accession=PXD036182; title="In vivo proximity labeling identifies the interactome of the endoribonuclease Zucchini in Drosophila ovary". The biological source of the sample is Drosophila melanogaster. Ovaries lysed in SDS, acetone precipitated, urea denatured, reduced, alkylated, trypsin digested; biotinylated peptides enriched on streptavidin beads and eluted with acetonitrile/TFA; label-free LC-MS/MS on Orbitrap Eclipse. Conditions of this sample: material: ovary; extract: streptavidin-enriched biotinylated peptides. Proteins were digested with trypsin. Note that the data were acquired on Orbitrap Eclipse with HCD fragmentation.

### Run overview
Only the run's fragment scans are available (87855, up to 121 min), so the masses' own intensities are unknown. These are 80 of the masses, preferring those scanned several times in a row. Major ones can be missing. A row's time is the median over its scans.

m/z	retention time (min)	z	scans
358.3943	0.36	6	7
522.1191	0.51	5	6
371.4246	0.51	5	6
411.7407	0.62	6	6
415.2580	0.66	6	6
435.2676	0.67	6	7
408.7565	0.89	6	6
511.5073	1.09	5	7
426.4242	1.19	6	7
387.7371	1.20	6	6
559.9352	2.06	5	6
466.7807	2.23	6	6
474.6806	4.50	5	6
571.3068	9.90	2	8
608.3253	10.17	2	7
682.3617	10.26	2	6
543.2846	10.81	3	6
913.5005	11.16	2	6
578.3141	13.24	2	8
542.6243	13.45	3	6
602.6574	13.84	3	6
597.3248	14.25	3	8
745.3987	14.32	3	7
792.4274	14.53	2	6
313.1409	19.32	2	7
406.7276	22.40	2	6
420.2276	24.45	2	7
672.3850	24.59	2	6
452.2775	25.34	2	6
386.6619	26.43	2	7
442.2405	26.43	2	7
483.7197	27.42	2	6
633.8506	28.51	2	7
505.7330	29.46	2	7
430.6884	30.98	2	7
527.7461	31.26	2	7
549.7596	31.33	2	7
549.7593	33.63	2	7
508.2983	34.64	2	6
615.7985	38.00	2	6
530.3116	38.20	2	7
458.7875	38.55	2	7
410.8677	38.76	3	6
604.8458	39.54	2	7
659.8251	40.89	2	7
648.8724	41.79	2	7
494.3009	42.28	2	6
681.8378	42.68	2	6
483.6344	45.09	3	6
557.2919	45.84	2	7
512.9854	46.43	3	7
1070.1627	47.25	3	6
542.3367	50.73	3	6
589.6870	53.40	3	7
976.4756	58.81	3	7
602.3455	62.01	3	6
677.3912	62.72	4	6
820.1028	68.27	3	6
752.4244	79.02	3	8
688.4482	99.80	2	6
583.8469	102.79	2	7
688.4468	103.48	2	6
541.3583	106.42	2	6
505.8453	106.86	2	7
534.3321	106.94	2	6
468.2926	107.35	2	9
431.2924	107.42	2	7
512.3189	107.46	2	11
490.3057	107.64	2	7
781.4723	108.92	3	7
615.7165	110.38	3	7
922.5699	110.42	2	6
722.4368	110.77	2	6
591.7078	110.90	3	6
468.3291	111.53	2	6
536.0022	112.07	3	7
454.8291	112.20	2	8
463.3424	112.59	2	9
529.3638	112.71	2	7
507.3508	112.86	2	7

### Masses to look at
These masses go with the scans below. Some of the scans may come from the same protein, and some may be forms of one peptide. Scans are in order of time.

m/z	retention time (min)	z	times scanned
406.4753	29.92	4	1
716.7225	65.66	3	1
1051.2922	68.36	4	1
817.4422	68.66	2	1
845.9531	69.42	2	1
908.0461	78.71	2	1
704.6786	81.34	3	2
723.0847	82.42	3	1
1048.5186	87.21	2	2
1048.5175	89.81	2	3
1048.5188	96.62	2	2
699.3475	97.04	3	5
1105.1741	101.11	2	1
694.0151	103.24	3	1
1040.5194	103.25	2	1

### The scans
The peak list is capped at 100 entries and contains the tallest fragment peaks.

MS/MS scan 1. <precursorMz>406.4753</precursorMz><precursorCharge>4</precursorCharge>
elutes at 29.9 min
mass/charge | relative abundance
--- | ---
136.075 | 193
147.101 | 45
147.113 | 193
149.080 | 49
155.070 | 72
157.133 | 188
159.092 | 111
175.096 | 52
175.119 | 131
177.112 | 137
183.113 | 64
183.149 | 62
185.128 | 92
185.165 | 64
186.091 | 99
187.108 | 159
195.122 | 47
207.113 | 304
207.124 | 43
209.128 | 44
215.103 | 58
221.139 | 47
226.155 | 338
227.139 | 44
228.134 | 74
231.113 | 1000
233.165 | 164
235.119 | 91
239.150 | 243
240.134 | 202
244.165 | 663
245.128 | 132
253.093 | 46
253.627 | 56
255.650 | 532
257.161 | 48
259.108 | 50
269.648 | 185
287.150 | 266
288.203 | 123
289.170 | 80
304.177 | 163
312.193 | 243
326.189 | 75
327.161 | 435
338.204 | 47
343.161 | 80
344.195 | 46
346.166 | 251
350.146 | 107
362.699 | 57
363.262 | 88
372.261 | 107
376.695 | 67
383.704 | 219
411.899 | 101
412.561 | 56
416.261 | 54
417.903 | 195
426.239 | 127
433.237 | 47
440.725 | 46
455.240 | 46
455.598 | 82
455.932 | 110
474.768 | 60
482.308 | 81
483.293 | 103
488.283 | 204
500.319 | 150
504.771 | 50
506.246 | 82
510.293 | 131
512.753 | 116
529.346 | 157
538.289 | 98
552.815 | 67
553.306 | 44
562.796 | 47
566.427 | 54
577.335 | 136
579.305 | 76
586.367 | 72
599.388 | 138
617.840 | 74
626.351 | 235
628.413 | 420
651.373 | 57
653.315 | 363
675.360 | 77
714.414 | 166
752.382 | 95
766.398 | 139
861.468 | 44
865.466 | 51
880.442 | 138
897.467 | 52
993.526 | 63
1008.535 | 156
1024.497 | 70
Putative peptide: [Gln->pyro-Glu]-QFLFRPHDVQKPK
Est. probability: 99%
Protein: E1 ubiquitin-activating enzyme (Uba1, Q8T0L3)
Annotation: a(2) 231.113, y(2) 244.165, y(2)-H2O 226.155, y(10)^2 626.351, y(10)^3 417.903, y(1) 147.113, y(6) 714.414, y(4) 500.319, y(5) 599.388, y(7)^2 426.239, b(8)^2 512.753, y(11)^3 13C 455.932, y(3) 372.261, internal PHD 350.146, y(4)-NH3 483.293, internal FRPH 538.289, internal RPHD 506.246, y(11)^3 455.598, y(4)-H2O 482.308, internal DVQ 343.161, b(5) 675.360, y(10)-NH3^2 617.840, b(8) 1024.497, y(9)^2 552.815, y(8)^2 474.768, b(2) 259.108, b(7)^2 455.240, a(3) 344.195, y(2)-NH3 227.139

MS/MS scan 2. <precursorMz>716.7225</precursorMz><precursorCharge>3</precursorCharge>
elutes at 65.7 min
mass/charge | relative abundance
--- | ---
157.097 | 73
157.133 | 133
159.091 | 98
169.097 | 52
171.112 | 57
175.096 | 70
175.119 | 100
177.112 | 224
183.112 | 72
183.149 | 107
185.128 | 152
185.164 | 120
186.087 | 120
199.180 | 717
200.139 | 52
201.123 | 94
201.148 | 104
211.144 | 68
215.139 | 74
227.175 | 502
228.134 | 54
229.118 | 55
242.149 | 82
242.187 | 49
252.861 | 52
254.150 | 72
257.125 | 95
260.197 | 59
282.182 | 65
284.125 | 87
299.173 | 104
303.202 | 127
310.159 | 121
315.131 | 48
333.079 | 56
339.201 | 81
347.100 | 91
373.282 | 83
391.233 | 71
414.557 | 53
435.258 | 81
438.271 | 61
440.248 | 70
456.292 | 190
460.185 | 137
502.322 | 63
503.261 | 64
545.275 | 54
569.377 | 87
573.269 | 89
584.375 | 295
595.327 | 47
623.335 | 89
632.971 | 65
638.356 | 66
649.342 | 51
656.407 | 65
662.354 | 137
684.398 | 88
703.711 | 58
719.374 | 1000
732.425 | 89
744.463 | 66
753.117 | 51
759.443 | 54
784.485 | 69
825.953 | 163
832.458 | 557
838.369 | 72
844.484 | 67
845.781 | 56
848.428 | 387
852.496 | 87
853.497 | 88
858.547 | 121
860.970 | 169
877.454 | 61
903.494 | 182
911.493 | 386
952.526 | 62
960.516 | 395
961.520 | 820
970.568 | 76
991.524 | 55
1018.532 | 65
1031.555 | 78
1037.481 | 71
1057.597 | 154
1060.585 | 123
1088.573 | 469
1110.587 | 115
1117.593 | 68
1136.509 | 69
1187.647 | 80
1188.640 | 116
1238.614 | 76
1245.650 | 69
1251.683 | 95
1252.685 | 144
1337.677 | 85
Putative peptide: LADSKWFIVGAGAIGC[Carbamidomethyl]ELLK
Est. probability: 99%
Protein: E1 ubiquitin-activating enzyme (Uba1, Q8T0L3)
Annotation: y(6) 719.374, b(8) 961.520, y(7) 832.458, y(11) 1088.573, y(9) 960.516, b(7) 848.428, y(8) 903.494, b(2) 185.128, internal IGC[Carbamidomethyl]E 460.185, y(5) 662.354, a(2) 157.133, b(9) 1060.585, internal GAG 186.087, b(11) 1188.640, internal GAIG 299.173, imm. W 159.091, internal GAGA 257.125, internal GC[Carbamidomethyl]E 347.100, b(12)^2 623.335, y(3) 373.282, internal GAI 242.149, y(12) 1187.647, y(10) 1031.555, b(12) 1245.650, b(10) 1117.593, y(4) 502.322, y(2) 260.197, internal VGA 228.134, y(2)-H2O 242.187
Likely interfering peptide: LLTQARPQLDVFLKYAKVELTPPTPADIPAIR (5+), giving y(1) 175.119, b(2) 227.175, y(4) 456.292, y(5) 569.377, y(6) 684.398, y(8) 852.496

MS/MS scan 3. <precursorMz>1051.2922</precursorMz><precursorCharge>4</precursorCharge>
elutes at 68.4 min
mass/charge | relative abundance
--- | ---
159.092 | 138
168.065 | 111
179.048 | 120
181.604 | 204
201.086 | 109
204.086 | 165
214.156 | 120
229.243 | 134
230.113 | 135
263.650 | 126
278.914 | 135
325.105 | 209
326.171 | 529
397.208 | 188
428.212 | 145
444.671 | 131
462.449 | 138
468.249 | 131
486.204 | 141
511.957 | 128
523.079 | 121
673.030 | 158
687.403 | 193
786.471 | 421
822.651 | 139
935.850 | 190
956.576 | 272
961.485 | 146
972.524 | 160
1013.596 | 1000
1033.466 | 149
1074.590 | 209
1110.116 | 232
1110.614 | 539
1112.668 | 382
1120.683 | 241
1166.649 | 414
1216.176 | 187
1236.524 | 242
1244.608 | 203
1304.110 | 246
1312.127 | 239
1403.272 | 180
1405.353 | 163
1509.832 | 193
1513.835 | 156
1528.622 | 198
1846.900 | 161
Putative peptide: ASSNAEVDEKLVLQFAKIC[Carbamidomethyl]SGNTC[Carbamidomethyl]PLDAAVGGIVAQEVLK
Est. probability: 60%
Protein: E1 ubiquitin-activating enzyme (Uba1, Q8T0L3), if the peptide is right
Annotation: y(10) 1013.596, internal PLD 326.171, y(7) 786.471, y(11) 1112.668, y(9) 956.576, b(24)^2 1312.127, y(6) 687.403, internal PLDA 397.208, b(18)^2 972.524, internal VAQE 428.212, internal C[Carbamidomethyl]PLD 486.204

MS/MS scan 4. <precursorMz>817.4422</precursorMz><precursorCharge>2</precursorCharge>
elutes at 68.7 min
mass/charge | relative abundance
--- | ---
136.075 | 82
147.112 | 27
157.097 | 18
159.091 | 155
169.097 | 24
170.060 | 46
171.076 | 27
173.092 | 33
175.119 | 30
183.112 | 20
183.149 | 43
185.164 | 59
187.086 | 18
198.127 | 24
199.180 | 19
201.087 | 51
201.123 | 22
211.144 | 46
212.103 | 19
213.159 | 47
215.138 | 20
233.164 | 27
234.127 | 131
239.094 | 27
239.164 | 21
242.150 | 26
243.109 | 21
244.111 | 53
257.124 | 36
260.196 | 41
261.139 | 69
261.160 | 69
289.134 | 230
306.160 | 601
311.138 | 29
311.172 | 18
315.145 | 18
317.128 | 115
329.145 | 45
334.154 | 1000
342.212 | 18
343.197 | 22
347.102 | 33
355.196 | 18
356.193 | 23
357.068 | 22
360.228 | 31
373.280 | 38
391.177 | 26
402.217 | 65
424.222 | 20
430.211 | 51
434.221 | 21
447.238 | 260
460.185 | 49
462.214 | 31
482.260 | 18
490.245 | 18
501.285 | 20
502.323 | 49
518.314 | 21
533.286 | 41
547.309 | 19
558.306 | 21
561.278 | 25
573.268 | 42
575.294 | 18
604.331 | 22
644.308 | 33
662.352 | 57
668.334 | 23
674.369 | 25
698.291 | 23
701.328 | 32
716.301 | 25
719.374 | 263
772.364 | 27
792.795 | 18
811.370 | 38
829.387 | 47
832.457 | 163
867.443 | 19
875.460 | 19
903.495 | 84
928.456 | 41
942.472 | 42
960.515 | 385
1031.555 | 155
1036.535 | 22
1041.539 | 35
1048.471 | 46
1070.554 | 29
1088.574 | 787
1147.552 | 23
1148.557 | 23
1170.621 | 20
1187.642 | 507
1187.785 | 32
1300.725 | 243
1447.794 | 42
Against scan 2, the neutral mass is about 514.28 Da lighter. Shared peaks include that scan's y(5), y(6), y(7), y(8), y(9), y(10), y(11) and y(12). Shifted by that mass: scan 2's b(7) to 334.154 (b(2) here), b(8) to 447.238 (b(3) here), b(11) to 674.369 (b(6) here).
Putative peptide: WFIVGAGAIGC[Carbamidomethyl]ELLK
Est. probability: 99%
Protein: E1 ubiquitin-activating enzyme (Uba1, Q8T0L3)
Annotation: b(2) 334.154, y(11) 1088.574, a(2) 306.160, y(12) 1187.642, y(9) 960.515, y(6) 719.374, b(3) 447.238, y(13) 1300.725, y(7) 832.457, y(10) 1031.555, imm. W 159.091, y(8) 903.495, internal FI 261.160, internal IV-CO 185.164, y(5) 662.352, y(4) 502.323, internal IGC[Carbamidomethyl]E 460.185, internal IV 213.159, y(14) 1447.794, y(2) 260.196, y(3) 373.280, internal GAGA 257.124, internal GC[Carbamidomethyl]E 347.102, internal FIV 360.228, y(11)-H2O 1070.554, internal FI-CO 233.164, y(1) 147.112, internal GAI 242.150, b(6) 674.369, y(12)-NH3 1170.621, internal VG 157.097

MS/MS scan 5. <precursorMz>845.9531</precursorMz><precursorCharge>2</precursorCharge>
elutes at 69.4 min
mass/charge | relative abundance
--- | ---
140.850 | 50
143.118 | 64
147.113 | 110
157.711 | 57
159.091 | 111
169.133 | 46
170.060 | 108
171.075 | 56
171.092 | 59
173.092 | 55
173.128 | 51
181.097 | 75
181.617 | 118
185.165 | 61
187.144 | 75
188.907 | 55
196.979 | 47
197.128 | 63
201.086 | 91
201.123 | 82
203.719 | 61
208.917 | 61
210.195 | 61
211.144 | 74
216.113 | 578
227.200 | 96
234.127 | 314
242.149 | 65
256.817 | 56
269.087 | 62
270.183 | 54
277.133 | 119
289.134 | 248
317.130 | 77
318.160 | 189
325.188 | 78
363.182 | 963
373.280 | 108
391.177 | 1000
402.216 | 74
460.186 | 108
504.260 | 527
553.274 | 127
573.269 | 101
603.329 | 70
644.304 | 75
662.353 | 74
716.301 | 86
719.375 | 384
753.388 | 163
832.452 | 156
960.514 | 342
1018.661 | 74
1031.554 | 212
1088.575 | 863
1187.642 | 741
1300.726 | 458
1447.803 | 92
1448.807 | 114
Compared with scan 4, this peptide measures about 57.02 Da heavier. Recurring here: scan 4's y(6), y(7), y(9), y(10), y(11), y(12), y(13) and y(14). Shifted by that mass: scan 4's b(2) to 391.177, b(3) to 504.260.
Putative peptide: [Carbamidomethyl]-WFIVGAGAIGC[Carbamidomethyl]ELLK
Est. probability: 85%
Protein: E1 ubiquitin-activating enzyme (Uba1, Q8T0L3)
Annotation: b(2) 391.177, a(2) 363.182, y(11) 1088.575, y(12) 1187.642, a(1) 216.113, b(3) 504.260, y(13) 1300.726, y(6) 719.375, y(9) 960.514, y(10) 1031.554, y(7) 832.452, y(14) 13C 1448.807, imm. W 159.091, y(1) 147.113, internal IGC[Carbamidomethyl]E 460.186, y(3) 373.280, y(14) 1447.803, y(5) 662.353, b(4) 603.329, internal GAI 242.149, internal IVG 270.183

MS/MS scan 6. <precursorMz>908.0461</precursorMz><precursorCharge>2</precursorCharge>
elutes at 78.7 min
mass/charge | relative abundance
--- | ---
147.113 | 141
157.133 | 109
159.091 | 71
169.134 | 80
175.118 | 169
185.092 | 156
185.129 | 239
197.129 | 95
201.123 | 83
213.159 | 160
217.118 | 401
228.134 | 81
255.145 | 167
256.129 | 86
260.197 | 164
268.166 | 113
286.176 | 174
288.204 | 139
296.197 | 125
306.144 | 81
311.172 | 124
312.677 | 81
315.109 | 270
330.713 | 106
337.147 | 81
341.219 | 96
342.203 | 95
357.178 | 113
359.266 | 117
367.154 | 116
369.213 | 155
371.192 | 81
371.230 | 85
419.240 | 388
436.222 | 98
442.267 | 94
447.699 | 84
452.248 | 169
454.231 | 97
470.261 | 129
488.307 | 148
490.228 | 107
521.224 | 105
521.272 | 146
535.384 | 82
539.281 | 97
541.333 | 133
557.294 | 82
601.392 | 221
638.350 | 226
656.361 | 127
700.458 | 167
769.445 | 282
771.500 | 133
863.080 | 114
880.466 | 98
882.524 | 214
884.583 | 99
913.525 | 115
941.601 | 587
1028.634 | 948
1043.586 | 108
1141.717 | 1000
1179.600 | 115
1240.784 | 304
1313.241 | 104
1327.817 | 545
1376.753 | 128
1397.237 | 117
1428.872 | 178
Putative peptide: IATTTSVLSGLAVLEVIK
Est. probability: 99%
Protein: E1 ubiquitin-activating enzyme (Uba1, Q8T0L3)
Annotation: y(11) 1141.717, y(10) 1028.634, y(9) 941.601, y(13) 1327.817, y(12) 1240.784, b(8)-H2O 769.445, b(2) 185.129, y(5) 601.392, y(14) 1428.872, b(3) 286.176, y(6) 700.458, y(2) 260.197, internal VL 213.159, b(4)-H2O 369.213, y(4) 488.307, y(1) 147.113, y(7) 771.500, b(5)-H2O 470.261, b(7)-H2O 656.361, y(3) 359.266, b(3)-H2O 268.166, a(2) 157.133, y(8) 884.583, internal GLAV 341.219, internal VLE 342.203, internal LSGL 371.230, internal LS 201.123, b(6)-H2O 557.294

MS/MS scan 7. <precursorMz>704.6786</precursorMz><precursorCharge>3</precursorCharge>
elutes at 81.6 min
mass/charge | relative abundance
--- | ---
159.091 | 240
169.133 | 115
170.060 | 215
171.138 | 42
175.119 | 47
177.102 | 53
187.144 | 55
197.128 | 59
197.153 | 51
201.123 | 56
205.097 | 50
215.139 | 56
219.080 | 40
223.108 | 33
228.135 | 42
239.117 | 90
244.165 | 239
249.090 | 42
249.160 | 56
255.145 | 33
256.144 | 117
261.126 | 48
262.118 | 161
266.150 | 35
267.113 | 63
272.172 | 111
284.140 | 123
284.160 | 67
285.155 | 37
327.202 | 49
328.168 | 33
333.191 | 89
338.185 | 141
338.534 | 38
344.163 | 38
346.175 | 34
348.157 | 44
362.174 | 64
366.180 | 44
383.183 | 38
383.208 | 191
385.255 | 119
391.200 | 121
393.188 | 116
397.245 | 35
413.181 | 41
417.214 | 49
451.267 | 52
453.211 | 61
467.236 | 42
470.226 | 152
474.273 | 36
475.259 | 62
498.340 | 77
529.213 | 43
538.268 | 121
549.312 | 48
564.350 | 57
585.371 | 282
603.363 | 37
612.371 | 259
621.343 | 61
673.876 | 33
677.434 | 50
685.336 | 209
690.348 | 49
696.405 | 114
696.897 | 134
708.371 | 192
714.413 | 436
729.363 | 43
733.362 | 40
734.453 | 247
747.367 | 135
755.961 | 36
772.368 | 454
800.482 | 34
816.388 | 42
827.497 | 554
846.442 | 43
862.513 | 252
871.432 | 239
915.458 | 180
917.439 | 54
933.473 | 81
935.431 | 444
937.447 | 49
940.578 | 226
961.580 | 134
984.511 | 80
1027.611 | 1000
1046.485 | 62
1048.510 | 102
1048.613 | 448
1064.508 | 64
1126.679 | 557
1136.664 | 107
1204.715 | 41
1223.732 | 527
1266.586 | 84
Putative peptide: ITM[Oxidation]LSQGVSMLYSFFM[Oxidation]PK
Est. probability: 99%
Protein: E1 ubiquitin-activating enzyme (Uba1, Q8T0L3)
Annotation: y(6) 772.368, y(7) 935.431, y(2) 244.165, y(7)-CH4SO 871.432, y(5) 685.336, y(6)-CH4SO 708.371, b(9)-H2O 915.458, b(7) 747.367, y(3) 391.200, y(4) 538.268, y(8) 1048.510, y(10) 1266.586, b(9) 933.473, y(8)-CH4SO 984.511, b(3) 362.174, b(10) 1064.508, b(4) 475.259, b(2)-H2O 197.128, b(2) 215.139, a(2) 187.144, y(3)-CH4SO 327.202, b(6) 690.348, y(4)-NH3^2 261.126, internal M[Oxidation]LS 348.157, b(7)-H2O 729.363, internal SFFM[Oxidation] 529.213, b(8) 846.442, b(3)-H2O 344.163, internal QGV 285.155, y(4)-CH4SO 474.273
Likely interfering peptide: WPVSLLESILPR (2+), giving y(1) 175.119, y(2) 272.172, b(2) 284.140, b(3) 383.208, y(3) 385.255, y(4) 498.340, y(5) 585.371, b(6) 696.405, y(6) 714.413, y(7) 827.497, y(8) 940.578, y(9) 1027.611, y(10) 1126.679, y(11) 1223.732

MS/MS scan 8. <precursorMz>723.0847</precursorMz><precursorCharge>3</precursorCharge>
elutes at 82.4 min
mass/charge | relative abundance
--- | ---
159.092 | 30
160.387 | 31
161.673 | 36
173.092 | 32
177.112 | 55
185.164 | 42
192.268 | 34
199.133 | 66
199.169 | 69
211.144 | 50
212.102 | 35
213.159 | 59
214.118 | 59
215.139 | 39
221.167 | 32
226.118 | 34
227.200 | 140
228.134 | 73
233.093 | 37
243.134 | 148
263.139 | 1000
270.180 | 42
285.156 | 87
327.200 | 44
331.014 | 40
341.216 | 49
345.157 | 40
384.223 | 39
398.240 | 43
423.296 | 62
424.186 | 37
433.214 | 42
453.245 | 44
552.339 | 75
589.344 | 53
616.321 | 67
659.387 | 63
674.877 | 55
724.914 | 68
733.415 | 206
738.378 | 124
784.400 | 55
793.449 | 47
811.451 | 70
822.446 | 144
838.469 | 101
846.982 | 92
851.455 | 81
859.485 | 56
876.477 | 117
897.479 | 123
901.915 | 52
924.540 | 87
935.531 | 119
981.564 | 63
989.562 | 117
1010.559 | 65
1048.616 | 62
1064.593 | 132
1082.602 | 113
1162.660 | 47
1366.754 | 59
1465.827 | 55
Putative peptide: IPLVETGTLGTLGNVQVIVPF
Est. probability: 99%
Protein: E1 ubiquitin-activating enzyme (Uba1, Q8T0L3)
Annotation: y(2) 263.139, b(11)-H2O 1064.593, b(11) 1082.602, b(9) 924.540, internal LGN 285.156, b(5) 552.339, b(8) 811.451, b(10) 981.564, b(4) 423.296, b(14) 1366.754, b(15) 1465.827, b(2) 211.144, internal QVI 341.216, b(8)-H2O 793.449, internal VQV 327.200, internal LGNV 384.223

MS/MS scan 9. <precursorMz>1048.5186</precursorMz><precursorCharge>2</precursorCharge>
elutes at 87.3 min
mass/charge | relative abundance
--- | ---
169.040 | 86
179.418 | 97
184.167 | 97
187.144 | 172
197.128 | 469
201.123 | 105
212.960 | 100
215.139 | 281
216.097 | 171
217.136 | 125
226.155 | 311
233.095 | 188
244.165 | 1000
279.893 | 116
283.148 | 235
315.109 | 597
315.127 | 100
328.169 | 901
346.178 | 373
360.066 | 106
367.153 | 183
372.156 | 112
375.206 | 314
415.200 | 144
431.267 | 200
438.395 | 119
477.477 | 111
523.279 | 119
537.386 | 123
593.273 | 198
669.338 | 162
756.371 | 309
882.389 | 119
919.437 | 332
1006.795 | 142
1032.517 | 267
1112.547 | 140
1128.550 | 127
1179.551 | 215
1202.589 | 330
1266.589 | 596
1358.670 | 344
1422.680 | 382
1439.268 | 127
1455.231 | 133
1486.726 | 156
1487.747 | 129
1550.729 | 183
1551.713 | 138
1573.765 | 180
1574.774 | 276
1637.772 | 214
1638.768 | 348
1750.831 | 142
Compared with scan 7, the neutral mass is about 15.99 Da lighter. Shared peaks include that scan's b(2), y(2) and y(10). Shifted by that mass: that scan's b(3) to 346.178, y(3) to 375.206, y(5) to 669.338, y(6) to 756.371, y(7) to 919.437.
Putative peptide: ITMLSQGVSM[Oxidation]LYSFFMPK
Est. probability: 99%
Protein: E1 ubiquitin-activating enzyme (Uba1, Q8T0L3)
Annotation: y(2) 244.165, b(3)-H2O 328.169, y(10) 1266.589, b(2)-H2O 197.128, y(12) 1422.680, b(3) 346.178, y(14) 13C 1638.768, y(12)-CH4SO 1358.670, y(7) 919.437, y(10)-CH4SO 1202.589, y(3) 375.206, y(2)-H2O 226.155, y(6) 756.371, b(2) 215.139, b(14) 1574.774, y(8) 1032.517, y(9) 1179.551, y(14) 1637.772, internal TM 233.095, y(13) 1550.729, y(14)-CH4SO 1573.765, a(2) 187.144, internal SQ 216.097, y(5) 669.338, y(15) 1750.831, internal LS 201.123

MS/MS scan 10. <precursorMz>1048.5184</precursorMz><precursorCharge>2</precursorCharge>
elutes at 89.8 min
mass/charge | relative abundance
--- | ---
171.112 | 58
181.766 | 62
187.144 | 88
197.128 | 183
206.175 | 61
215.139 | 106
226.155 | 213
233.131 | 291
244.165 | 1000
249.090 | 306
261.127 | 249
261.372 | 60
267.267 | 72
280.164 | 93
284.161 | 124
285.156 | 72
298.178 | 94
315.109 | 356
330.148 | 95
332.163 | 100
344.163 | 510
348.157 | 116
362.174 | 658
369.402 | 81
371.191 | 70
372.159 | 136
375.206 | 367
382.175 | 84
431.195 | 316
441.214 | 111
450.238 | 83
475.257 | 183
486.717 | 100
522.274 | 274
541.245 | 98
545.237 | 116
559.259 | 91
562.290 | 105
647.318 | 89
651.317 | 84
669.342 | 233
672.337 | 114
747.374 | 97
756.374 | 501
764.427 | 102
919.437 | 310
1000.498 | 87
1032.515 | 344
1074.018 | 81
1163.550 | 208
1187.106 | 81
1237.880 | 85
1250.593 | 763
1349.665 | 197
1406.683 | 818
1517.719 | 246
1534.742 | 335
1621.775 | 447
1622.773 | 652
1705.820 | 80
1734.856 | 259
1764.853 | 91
The same precursor as scan 9, but 3 min later. A modification may sit on another residue here, which would move the fragments between the two sites. Recurring here: scan 9's b(2), y(2), y(3), y(5), y(6), y(7) and y(8).
Putative peptide: ITM[Oxidation]LSQGVSMLYSFFMPK
Est. probability: 99%
Protein: E1 ubiquitin-activating enzyme (Uba1, Q8T0L3)
Annotation: y(2) 244.165, y(12) 1406.683, y(10) 1250.593, b(3) 362.174, y(14) 13C 1622.773, b(3)-H2O 344.163, y(6) 756.374, y(14) 1621.775, y(3) 375.206, y(8) 1032.515, y(13) 1534.742, y(7) 919.437, internal TM[Oxidation] 249.090, internal M[Oxidation]L-CO 233.131, y(4) 522.274, y(15) 1734.856, internal M[Oxidation]L 261.127, y(13)-NH3 1517.719, y(5) 669.342, y(2)-H2O 226.155, y(11) 1349.665, b(2)-H2O 197.128, b(4) 475.257, internal YSFF 545.237, internal M[Oxidation]LS 348.157, b(6)-H2O 672.337, b(2) 215.139, b(5) 562.290, internal SML 332.163, b(7) 747.374, internal M[Oxidation]LS-H2O 330.148, b(3)-CH4SO 298.178, a(2) 187.144, internal SFF 382.175, internal QGV 285.156

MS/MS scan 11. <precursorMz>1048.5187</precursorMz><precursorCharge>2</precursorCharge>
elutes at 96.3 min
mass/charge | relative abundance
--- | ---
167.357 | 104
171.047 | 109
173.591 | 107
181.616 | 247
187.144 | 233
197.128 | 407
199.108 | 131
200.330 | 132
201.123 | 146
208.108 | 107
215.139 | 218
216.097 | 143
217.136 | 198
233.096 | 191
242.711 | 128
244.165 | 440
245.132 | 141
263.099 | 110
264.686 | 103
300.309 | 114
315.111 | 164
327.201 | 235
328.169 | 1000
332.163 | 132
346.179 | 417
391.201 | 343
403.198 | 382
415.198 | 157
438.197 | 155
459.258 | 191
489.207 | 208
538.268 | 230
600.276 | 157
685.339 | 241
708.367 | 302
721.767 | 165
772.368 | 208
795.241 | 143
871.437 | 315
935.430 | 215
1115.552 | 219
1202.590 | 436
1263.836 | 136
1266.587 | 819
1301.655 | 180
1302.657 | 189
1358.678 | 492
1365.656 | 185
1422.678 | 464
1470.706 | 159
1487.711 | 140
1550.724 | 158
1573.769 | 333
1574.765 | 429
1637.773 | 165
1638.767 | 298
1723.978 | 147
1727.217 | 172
The same precursor as scan 9, but 9 min later. A modification may sit on another residue here, which would move the fragments between the two sites. The peaks in common include that scan's b(2), b(3), y(2), y(10), y(12), y(13) and y(14).
Putative peptide: ITMLSQGVSMLYSFFM[Oxidation]PK
Est. probability: 99%
Protein: E1 ubiquitin-activating enzyme (Uba1, Q8T0L3)
Annotation: b(3)-H2O 328.169, y(10) 1266.587, y(12)-CH4SO 1358.678, y(12) 1422.678, y(2) 244.165, y(10)-CH4SO 1202.590, y(14)-CH4SO 13C 1574.765, b(3) 346.179, b(2)-H2O 197.128, y(3) 391.201, y(14)-CH4SO 1573.769, y(7)-CH4SO 871.437, y(6)-CH4SO 708.367, y(14) 13C 1638.767, y(5) 685.339, y(3)-CH4SO 327.201, a(2) 187.144, y(4) 538.268, y(9)-CH4SO 1115.552, b(2) 215.139, y(7) 935.430, y(6) 772.368, internal ML-CO 217.136, b(4) 459.258, internal TM 233.096, y(11)-CH4SO 13C 1302.657, y(11) 1365.656, y(11)-CH4SO 1301.655, y(14) 1637.773, y(13) 1550.724, internal LS 201.123, internal SQ 216.097, internal ML 245.132, internal MLS 332.163

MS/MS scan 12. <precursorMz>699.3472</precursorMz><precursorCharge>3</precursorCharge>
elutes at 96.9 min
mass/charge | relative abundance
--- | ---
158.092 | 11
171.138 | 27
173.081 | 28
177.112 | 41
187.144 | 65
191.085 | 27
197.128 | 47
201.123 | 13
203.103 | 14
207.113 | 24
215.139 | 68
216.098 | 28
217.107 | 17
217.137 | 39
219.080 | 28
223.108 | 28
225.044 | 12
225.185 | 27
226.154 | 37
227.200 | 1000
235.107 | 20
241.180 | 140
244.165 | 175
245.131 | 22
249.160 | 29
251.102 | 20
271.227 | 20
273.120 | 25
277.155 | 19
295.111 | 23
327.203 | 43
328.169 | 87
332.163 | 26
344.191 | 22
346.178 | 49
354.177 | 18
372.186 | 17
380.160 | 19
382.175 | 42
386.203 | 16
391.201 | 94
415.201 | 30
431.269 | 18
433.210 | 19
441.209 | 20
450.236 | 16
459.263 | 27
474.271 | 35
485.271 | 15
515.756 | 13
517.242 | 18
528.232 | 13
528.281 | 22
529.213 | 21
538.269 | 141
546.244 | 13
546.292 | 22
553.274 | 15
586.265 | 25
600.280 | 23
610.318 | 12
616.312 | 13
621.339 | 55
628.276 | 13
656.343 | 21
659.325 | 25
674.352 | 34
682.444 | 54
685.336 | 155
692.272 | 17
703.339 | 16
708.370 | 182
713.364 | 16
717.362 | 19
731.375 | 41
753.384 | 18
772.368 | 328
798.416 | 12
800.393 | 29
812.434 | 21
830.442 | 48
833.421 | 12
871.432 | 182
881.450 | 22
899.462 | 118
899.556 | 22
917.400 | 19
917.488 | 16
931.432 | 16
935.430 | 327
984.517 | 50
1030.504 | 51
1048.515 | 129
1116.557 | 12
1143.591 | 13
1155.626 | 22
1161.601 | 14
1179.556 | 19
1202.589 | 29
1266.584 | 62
The same neutral mass as scan 9, in a different charge state, but 10 min later. A modification may sit on another residue here, which would move the fragments between the two sites. Recurring here: that scan's b(2), b(3), y(2), y(9) and y(10).
Putative peptide: ITMLSQGVSMLYSFFM[Oxidation]PK
Est. probability: 99%
Protein: E1 ubiquitin-activating enzyme (Uba1, Q8T0L3)
Annotation: y(6) 772.368, y(7) 935.430, y(6)-CH4SO 708.370, y(7)-CH4SO 871.432, y(2) 244.165, y(5) 685.336, y(4) 538.269, b(10) 1048.515, b(9)-H2O 899.462, y(3) 391.201, b(3)-H2O 328.169, b(2) 215.139, a(2) 187.144, y(10) 1266.584, y(5)-CH4SO 621.339, b(10)-H2O 1030.504, y(8)-CH4SO 984.517, b(3) 346.178, b(8) 830.442, b(2)-H2O 197.128, y(3)-CH4SO 327.203, internal SFF 382.175, b(7) 731.375, internal ML-CO 217.137, y(2)-H2O 226.154, y(4)-CH4SO 474.271, b(6) 674.352, internal LY-CO 249.160, y(10)-CH4SO 1202.589, internal SQ 216.098, internal SM 219.080, internal YS-CO 223.108, internal SM-CO 191.085, b(4) 459.263, internal MLS 332.163, internal SQG 273.120, internal SF-CO 207.113, internal FM[Oxidation] 295.111, internal ML 245.131, b(5)-H2O 528.281, b(5) 546.292, internal SFFM[Oxidation] 529.213, b(6)-H2O 656.343, b(8)-H2O 812.434, internal SF 235.107, internal YS 251.102, internal LY 277.155, y(9) 1179.556, internal TMLS 433.210, a(4) 431.269, internal SQGV 372.186, internal LSQG 386.203, b(7)-H2O 713.364, b(11) 1161.601, internal LS 201.123, y(8)-H2O^2 515.756, b(11)-H2O 1143.591

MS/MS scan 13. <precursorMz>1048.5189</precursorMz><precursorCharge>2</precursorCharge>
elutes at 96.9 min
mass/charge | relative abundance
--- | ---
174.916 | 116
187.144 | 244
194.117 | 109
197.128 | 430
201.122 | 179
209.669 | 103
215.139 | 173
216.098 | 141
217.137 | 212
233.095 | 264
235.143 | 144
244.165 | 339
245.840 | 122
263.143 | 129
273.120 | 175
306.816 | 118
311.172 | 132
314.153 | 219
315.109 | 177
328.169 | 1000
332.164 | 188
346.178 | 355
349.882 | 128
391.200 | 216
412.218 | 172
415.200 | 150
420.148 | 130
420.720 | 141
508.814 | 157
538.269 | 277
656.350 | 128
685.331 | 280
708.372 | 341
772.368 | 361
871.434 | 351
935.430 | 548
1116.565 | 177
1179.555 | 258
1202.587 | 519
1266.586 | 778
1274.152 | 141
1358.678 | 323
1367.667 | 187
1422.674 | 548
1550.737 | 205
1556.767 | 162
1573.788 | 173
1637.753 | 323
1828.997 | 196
The same precursor as scan 11. Shared peaks include that scan's y(4), y(5), y(6), y(7), y(10), y(12), y(13) and y(14).
Putative peptide: ITMLSQGVSMLYSFFM[Oxidation]PK
Est. probability: 99%
Protein: E1 ubiquitin-activating enzyme (Uba1, Q8T0L3)
Annotation: b(3)-H2O 328.169, y(10) 1266.586, y(7) 935.430, y(12) 1422.674, y(10)-CH4SO 1202.587, b(2)-H2O 197.128, y(6) 772.368, b(3) 346.178, y(7)-CH4SO 871.434, y(6)-CH4SO 708.372, y(2) 244.165, y(12)-CH4SO 1358.678, y(14) 1637.753, y(5) 685.331, y(4) 538.269, internal TM 233.095, y(9) 1179.555, a(2) 187.144, internal MLS-H2O 314.153, y(3) 391.200, y(13) 1550.737, internal MLS 332.164, internal LS 201.122, internal SQG 273.120, b(2) 215.139, internal SQ 216.098

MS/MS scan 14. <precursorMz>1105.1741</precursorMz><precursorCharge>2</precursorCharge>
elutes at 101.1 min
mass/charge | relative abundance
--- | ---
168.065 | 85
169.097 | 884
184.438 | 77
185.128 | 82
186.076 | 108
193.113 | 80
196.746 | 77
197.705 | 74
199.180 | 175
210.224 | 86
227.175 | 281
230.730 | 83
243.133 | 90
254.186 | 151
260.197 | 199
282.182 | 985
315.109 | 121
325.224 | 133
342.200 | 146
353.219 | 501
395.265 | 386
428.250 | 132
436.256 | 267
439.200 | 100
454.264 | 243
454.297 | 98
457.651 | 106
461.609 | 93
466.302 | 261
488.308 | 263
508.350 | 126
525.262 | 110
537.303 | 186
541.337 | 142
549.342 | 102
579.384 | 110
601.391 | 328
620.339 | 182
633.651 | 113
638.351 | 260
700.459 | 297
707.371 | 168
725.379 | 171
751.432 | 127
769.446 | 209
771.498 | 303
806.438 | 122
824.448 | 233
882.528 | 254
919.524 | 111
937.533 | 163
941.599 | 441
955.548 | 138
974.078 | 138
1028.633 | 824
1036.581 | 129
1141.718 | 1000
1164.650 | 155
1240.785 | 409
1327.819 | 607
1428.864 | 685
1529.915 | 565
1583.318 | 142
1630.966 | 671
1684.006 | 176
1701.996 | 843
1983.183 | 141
Relative to scan 6, this peptide measures about 394.26 Da heavier. The peaks in common include that scan's y(6), y(7), y(9), y(10), y(11), y(12), y(13) and y(14). Shifted by that mass: that scan's b(2) to 579.384 (b(6) here).
Putative peptide: IIPAIATTTSVLSGLAVLEVIK
Est. probability: 99%
Protein: E1 ubiquitin-activating enzyme (Uba1, Q8T0L3)
Annotation: y(11) 1141.718, internal IPA 282.182, internal PA 169.097, y(17) 1701.996, y(10) 1028.633, y(14) 1428.864, y(16) 1630.966, y(13) 1327.819, y(15) 1529.915, internal PAIA 353.219, y(9) 941.599, y(12) 1240.785, b(4) 395.265, y(5) 601.391, y(7) 771.498, y(6) 700.459, b(2) 227.175, y(4) 488.308, b(9) 882.528, internal PAIAT 454.264, y(2) 260.197, a(2) 199.180, internal VLE 342.200, y(20) 1983.183, b(5) 508.350, b(6) 579.384, internal LE 243.133, internal AI 185.128

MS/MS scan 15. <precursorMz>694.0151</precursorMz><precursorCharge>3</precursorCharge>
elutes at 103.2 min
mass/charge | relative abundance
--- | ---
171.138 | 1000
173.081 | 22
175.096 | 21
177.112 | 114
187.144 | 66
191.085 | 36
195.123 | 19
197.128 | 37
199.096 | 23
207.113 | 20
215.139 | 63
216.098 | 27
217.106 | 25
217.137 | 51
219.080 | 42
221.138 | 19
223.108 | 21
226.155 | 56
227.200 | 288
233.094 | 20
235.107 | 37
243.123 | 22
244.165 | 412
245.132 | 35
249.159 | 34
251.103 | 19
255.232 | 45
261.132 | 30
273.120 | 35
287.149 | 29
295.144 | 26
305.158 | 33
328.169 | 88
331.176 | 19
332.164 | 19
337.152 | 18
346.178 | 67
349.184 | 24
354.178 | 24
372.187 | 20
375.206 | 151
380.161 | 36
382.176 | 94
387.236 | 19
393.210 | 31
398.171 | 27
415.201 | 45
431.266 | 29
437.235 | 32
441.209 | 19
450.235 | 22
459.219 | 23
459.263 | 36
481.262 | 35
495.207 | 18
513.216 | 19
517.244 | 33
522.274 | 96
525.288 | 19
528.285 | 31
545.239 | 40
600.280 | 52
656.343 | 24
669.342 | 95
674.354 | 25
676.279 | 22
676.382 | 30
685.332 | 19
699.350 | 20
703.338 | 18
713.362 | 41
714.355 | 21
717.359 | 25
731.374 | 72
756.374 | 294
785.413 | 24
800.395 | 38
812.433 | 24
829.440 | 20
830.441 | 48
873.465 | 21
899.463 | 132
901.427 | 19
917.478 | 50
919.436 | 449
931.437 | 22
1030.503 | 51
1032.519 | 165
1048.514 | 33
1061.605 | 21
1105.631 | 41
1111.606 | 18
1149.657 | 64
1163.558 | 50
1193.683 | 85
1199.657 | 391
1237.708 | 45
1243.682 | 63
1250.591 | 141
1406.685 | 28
Compared with scan 12, this peptide measures about 16.00 Da lighter. Recurring here: scan 12's b(2), b(3), b(4), b(6), b(7), b(8), b(10) and y(2). Shifted by that mass: scan 12's y(3) to 375.206, y(4) to 522.274, y(5) to 669.342, y(6) to 756.374, y(7) to 919.436.
Putative peptide: ITMLSQGVSMLYSFFMPK
Est. probability: 99%
Protein: E1 ubiquitin-activating enzyme (Uba1, Q8T0L3)
Annotation: y(7) 919.436, y(2) 244.165, y(6) 756.374, y(8) 1032.519, y(3) 375.206, y(10) 1250.591, b(9)-H2O 899.463, y(4) 522.274, y(5) 669.342, internal SFF 382.176, b(3)-H2O 328.169, b(7) 731.374, b(3) 346.178, a(2) 187.144, b(2) 215.139, y(2)-H2O 226.155, internal ML-CO 217.137, b(10)-H2O 1030.503, y(9) 1163.558, b(9) 917.478, b(8) 830.441, internal SM 219.080, b(7)-H2O 713.362, internal YSFF 545.239, internal SF 235.107, b(2)-H2O 197.128, b(4) 459.263, internal SM-CO 191.085, internal YSF-H2O 380.161, internal ML 245.132, internal SQG 273.120, b(10) 1048.514, b(5)-H2O 528.285, a(4) 431.266, y(12) 1406.685, internal SQ 216.098, internal YSF 398.171, internal FF 295.144, b(6) 674.354, b(8)-H2O 812.433, b(6)-H2O 656.343, internal YS-CO 223.108, internal SF-CO 207.113, internal TM 233.094, internal SQGV 372.187, internal MLS 332.164, internal SFFM 513.216, internal YS 251.103, y(7)-H2O 901.427

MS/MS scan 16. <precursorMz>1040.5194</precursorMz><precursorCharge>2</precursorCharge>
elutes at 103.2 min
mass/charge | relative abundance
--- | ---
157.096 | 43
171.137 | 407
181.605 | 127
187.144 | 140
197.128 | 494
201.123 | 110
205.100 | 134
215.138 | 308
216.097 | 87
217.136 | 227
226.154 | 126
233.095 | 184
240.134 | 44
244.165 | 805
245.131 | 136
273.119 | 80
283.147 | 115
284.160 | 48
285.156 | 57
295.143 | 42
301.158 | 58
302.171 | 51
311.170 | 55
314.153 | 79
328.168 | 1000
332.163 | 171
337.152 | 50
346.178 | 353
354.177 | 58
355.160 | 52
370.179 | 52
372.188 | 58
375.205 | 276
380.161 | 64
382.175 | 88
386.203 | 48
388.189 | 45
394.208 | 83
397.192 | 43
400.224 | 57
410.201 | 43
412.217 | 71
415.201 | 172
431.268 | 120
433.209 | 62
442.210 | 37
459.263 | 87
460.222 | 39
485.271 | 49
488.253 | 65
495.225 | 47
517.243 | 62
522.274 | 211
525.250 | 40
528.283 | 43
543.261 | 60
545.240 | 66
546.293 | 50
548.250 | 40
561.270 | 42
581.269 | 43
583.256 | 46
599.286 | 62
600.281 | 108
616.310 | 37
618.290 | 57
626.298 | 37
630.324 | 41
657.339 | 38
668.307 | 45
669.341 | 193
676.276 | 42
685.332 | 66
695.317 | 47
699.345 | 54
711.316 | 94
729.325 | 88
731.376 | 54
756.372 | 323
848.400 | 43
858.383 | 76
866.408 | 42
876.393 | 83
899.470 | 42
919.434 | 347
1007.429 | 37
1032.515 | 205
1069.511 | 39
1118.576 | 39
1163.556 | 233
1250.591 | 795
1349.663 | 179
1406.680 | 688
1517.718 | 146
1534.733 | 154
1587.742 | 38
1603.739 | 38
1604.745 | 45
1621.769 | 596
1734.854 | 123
The same neutral mass as scan 15, at another charge and at about the same time. The peaks in common include that scan's y(4), y(5), y(6), y(7), y(8), y(9), y(10) and y(12).
Putative peptide: ITMLSQGVSMLYSFFMPK
Est. probability: 99%
Protein: E1 ubiquitin-activating enzyme (Uba1, Q8T0L3)
Annotation: b(3)-H2O 328.168, y(2) 244.165, y(10) 1250.591, y(12) 1406.680, y(14) 1621.769, b(2)-H2O 197.128, b(3) 346.178, y(7) 919.434, y(6) 756.372, b(2) 215.138, y(3) 375.205, y(9) 1163.556, internal ML-CO 217.136, y(4) 522.274, y(8) 1032.515, y(5) 669.341, internal TM 233.095, y(11) 1349.663, internal MLS 332.163, y(13) 1534.733, y(13)-NH3 1517.718, a(2) 187.144, internal ML 245.131, internal TM-CO 205.100, y(2)-H2O 226.154, y(15) 1734.854, a(4) 431.268, internal LS 201.123, internal SFF 382.175, b(4) 459.263, internal SQ 216.097, internal SQG 273.119, internal MLS-H2O 314.153, internal YSFF 545.240, internal TMLS 433.209, internal SQGV 372.188, internal QGV 285.156, b(7) 731.376, b(5) 546.293, internal LSQG 386.203, internal SMLY 495.225, y(14)-NH3 1604.745, b(5)-H2O 528.283, internal GV 157.096, b(9)-H2O 899.470, internal FF 295.143, internal MLSQ 460.222

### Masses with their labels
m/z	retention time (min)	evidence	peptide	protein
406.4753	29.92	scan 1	[Gln->pyro-Glu]-QFLFRPHDVQKPK	Uba1
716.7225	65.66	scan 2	LADSKWFIVGAGAIGC[Carbamidomethyl]ELLK	Uba1
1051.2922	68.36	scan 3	ASSNAEVDEKLVLQFAKIC[Carbamidomethyl]SGNTC[Carbamidomethyl]PLDAAVGGIVAQEVLK (uncertain)	Uba1, if the peptide is right
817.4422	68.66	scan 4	WFIVGAGAIGC[Carbamidomethyl]ELLK	Uba1
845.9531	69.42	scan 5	[Carbamidomethyl]-WFIVGAGAIGC[Carbamidomethyl]ELLK	Uba1
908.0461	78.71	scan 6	IATTTSVLSGLAVLEVIK	Uba1
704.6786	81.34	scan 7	ITM[Oxidation]LSQGVSMLYSFFM[Oxidation]PK	Uba1
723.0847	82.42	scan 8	IPLVETGTLGTLGNVQVIVPF	Uba1
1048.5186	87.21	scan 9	ITMLSQGVSM[Oxidation]LYSFFMPK	Uba1
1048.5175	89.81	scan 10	ITM[Oxidation]LSQGVSMLYSFFMPK	Uba1
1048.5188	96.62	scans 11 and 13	ITMLSQGVSMLYSFFM[Oxidation]PK	Uba1
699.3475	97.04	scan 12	ITMLSQGVSMLYSFFM[Oxidation]PK	Uba1
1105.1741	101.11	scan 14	IIPAIATTTSVLSGLAVLEVIK	Uba1
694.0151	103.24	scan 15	ITMLSQGVSMLYSFFMPK	Uba1
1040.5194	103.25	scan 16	ITMLSQGVSMLYSFFMPK	Uba1

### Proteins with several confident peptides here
- Scans 1, 2, 4, 5, 6, 7, 8, 9, 10, 11, 12, 13, 14, 15 and 16: 7 peptides of E1 ubiquitin-activating enzyme (Uba1, Q8T0L3). These scans cover residues 602-621, 651-663, 728-748, 1029-1050 and 1120-1137 of its 1191 residues. Scan 3 may belong here too.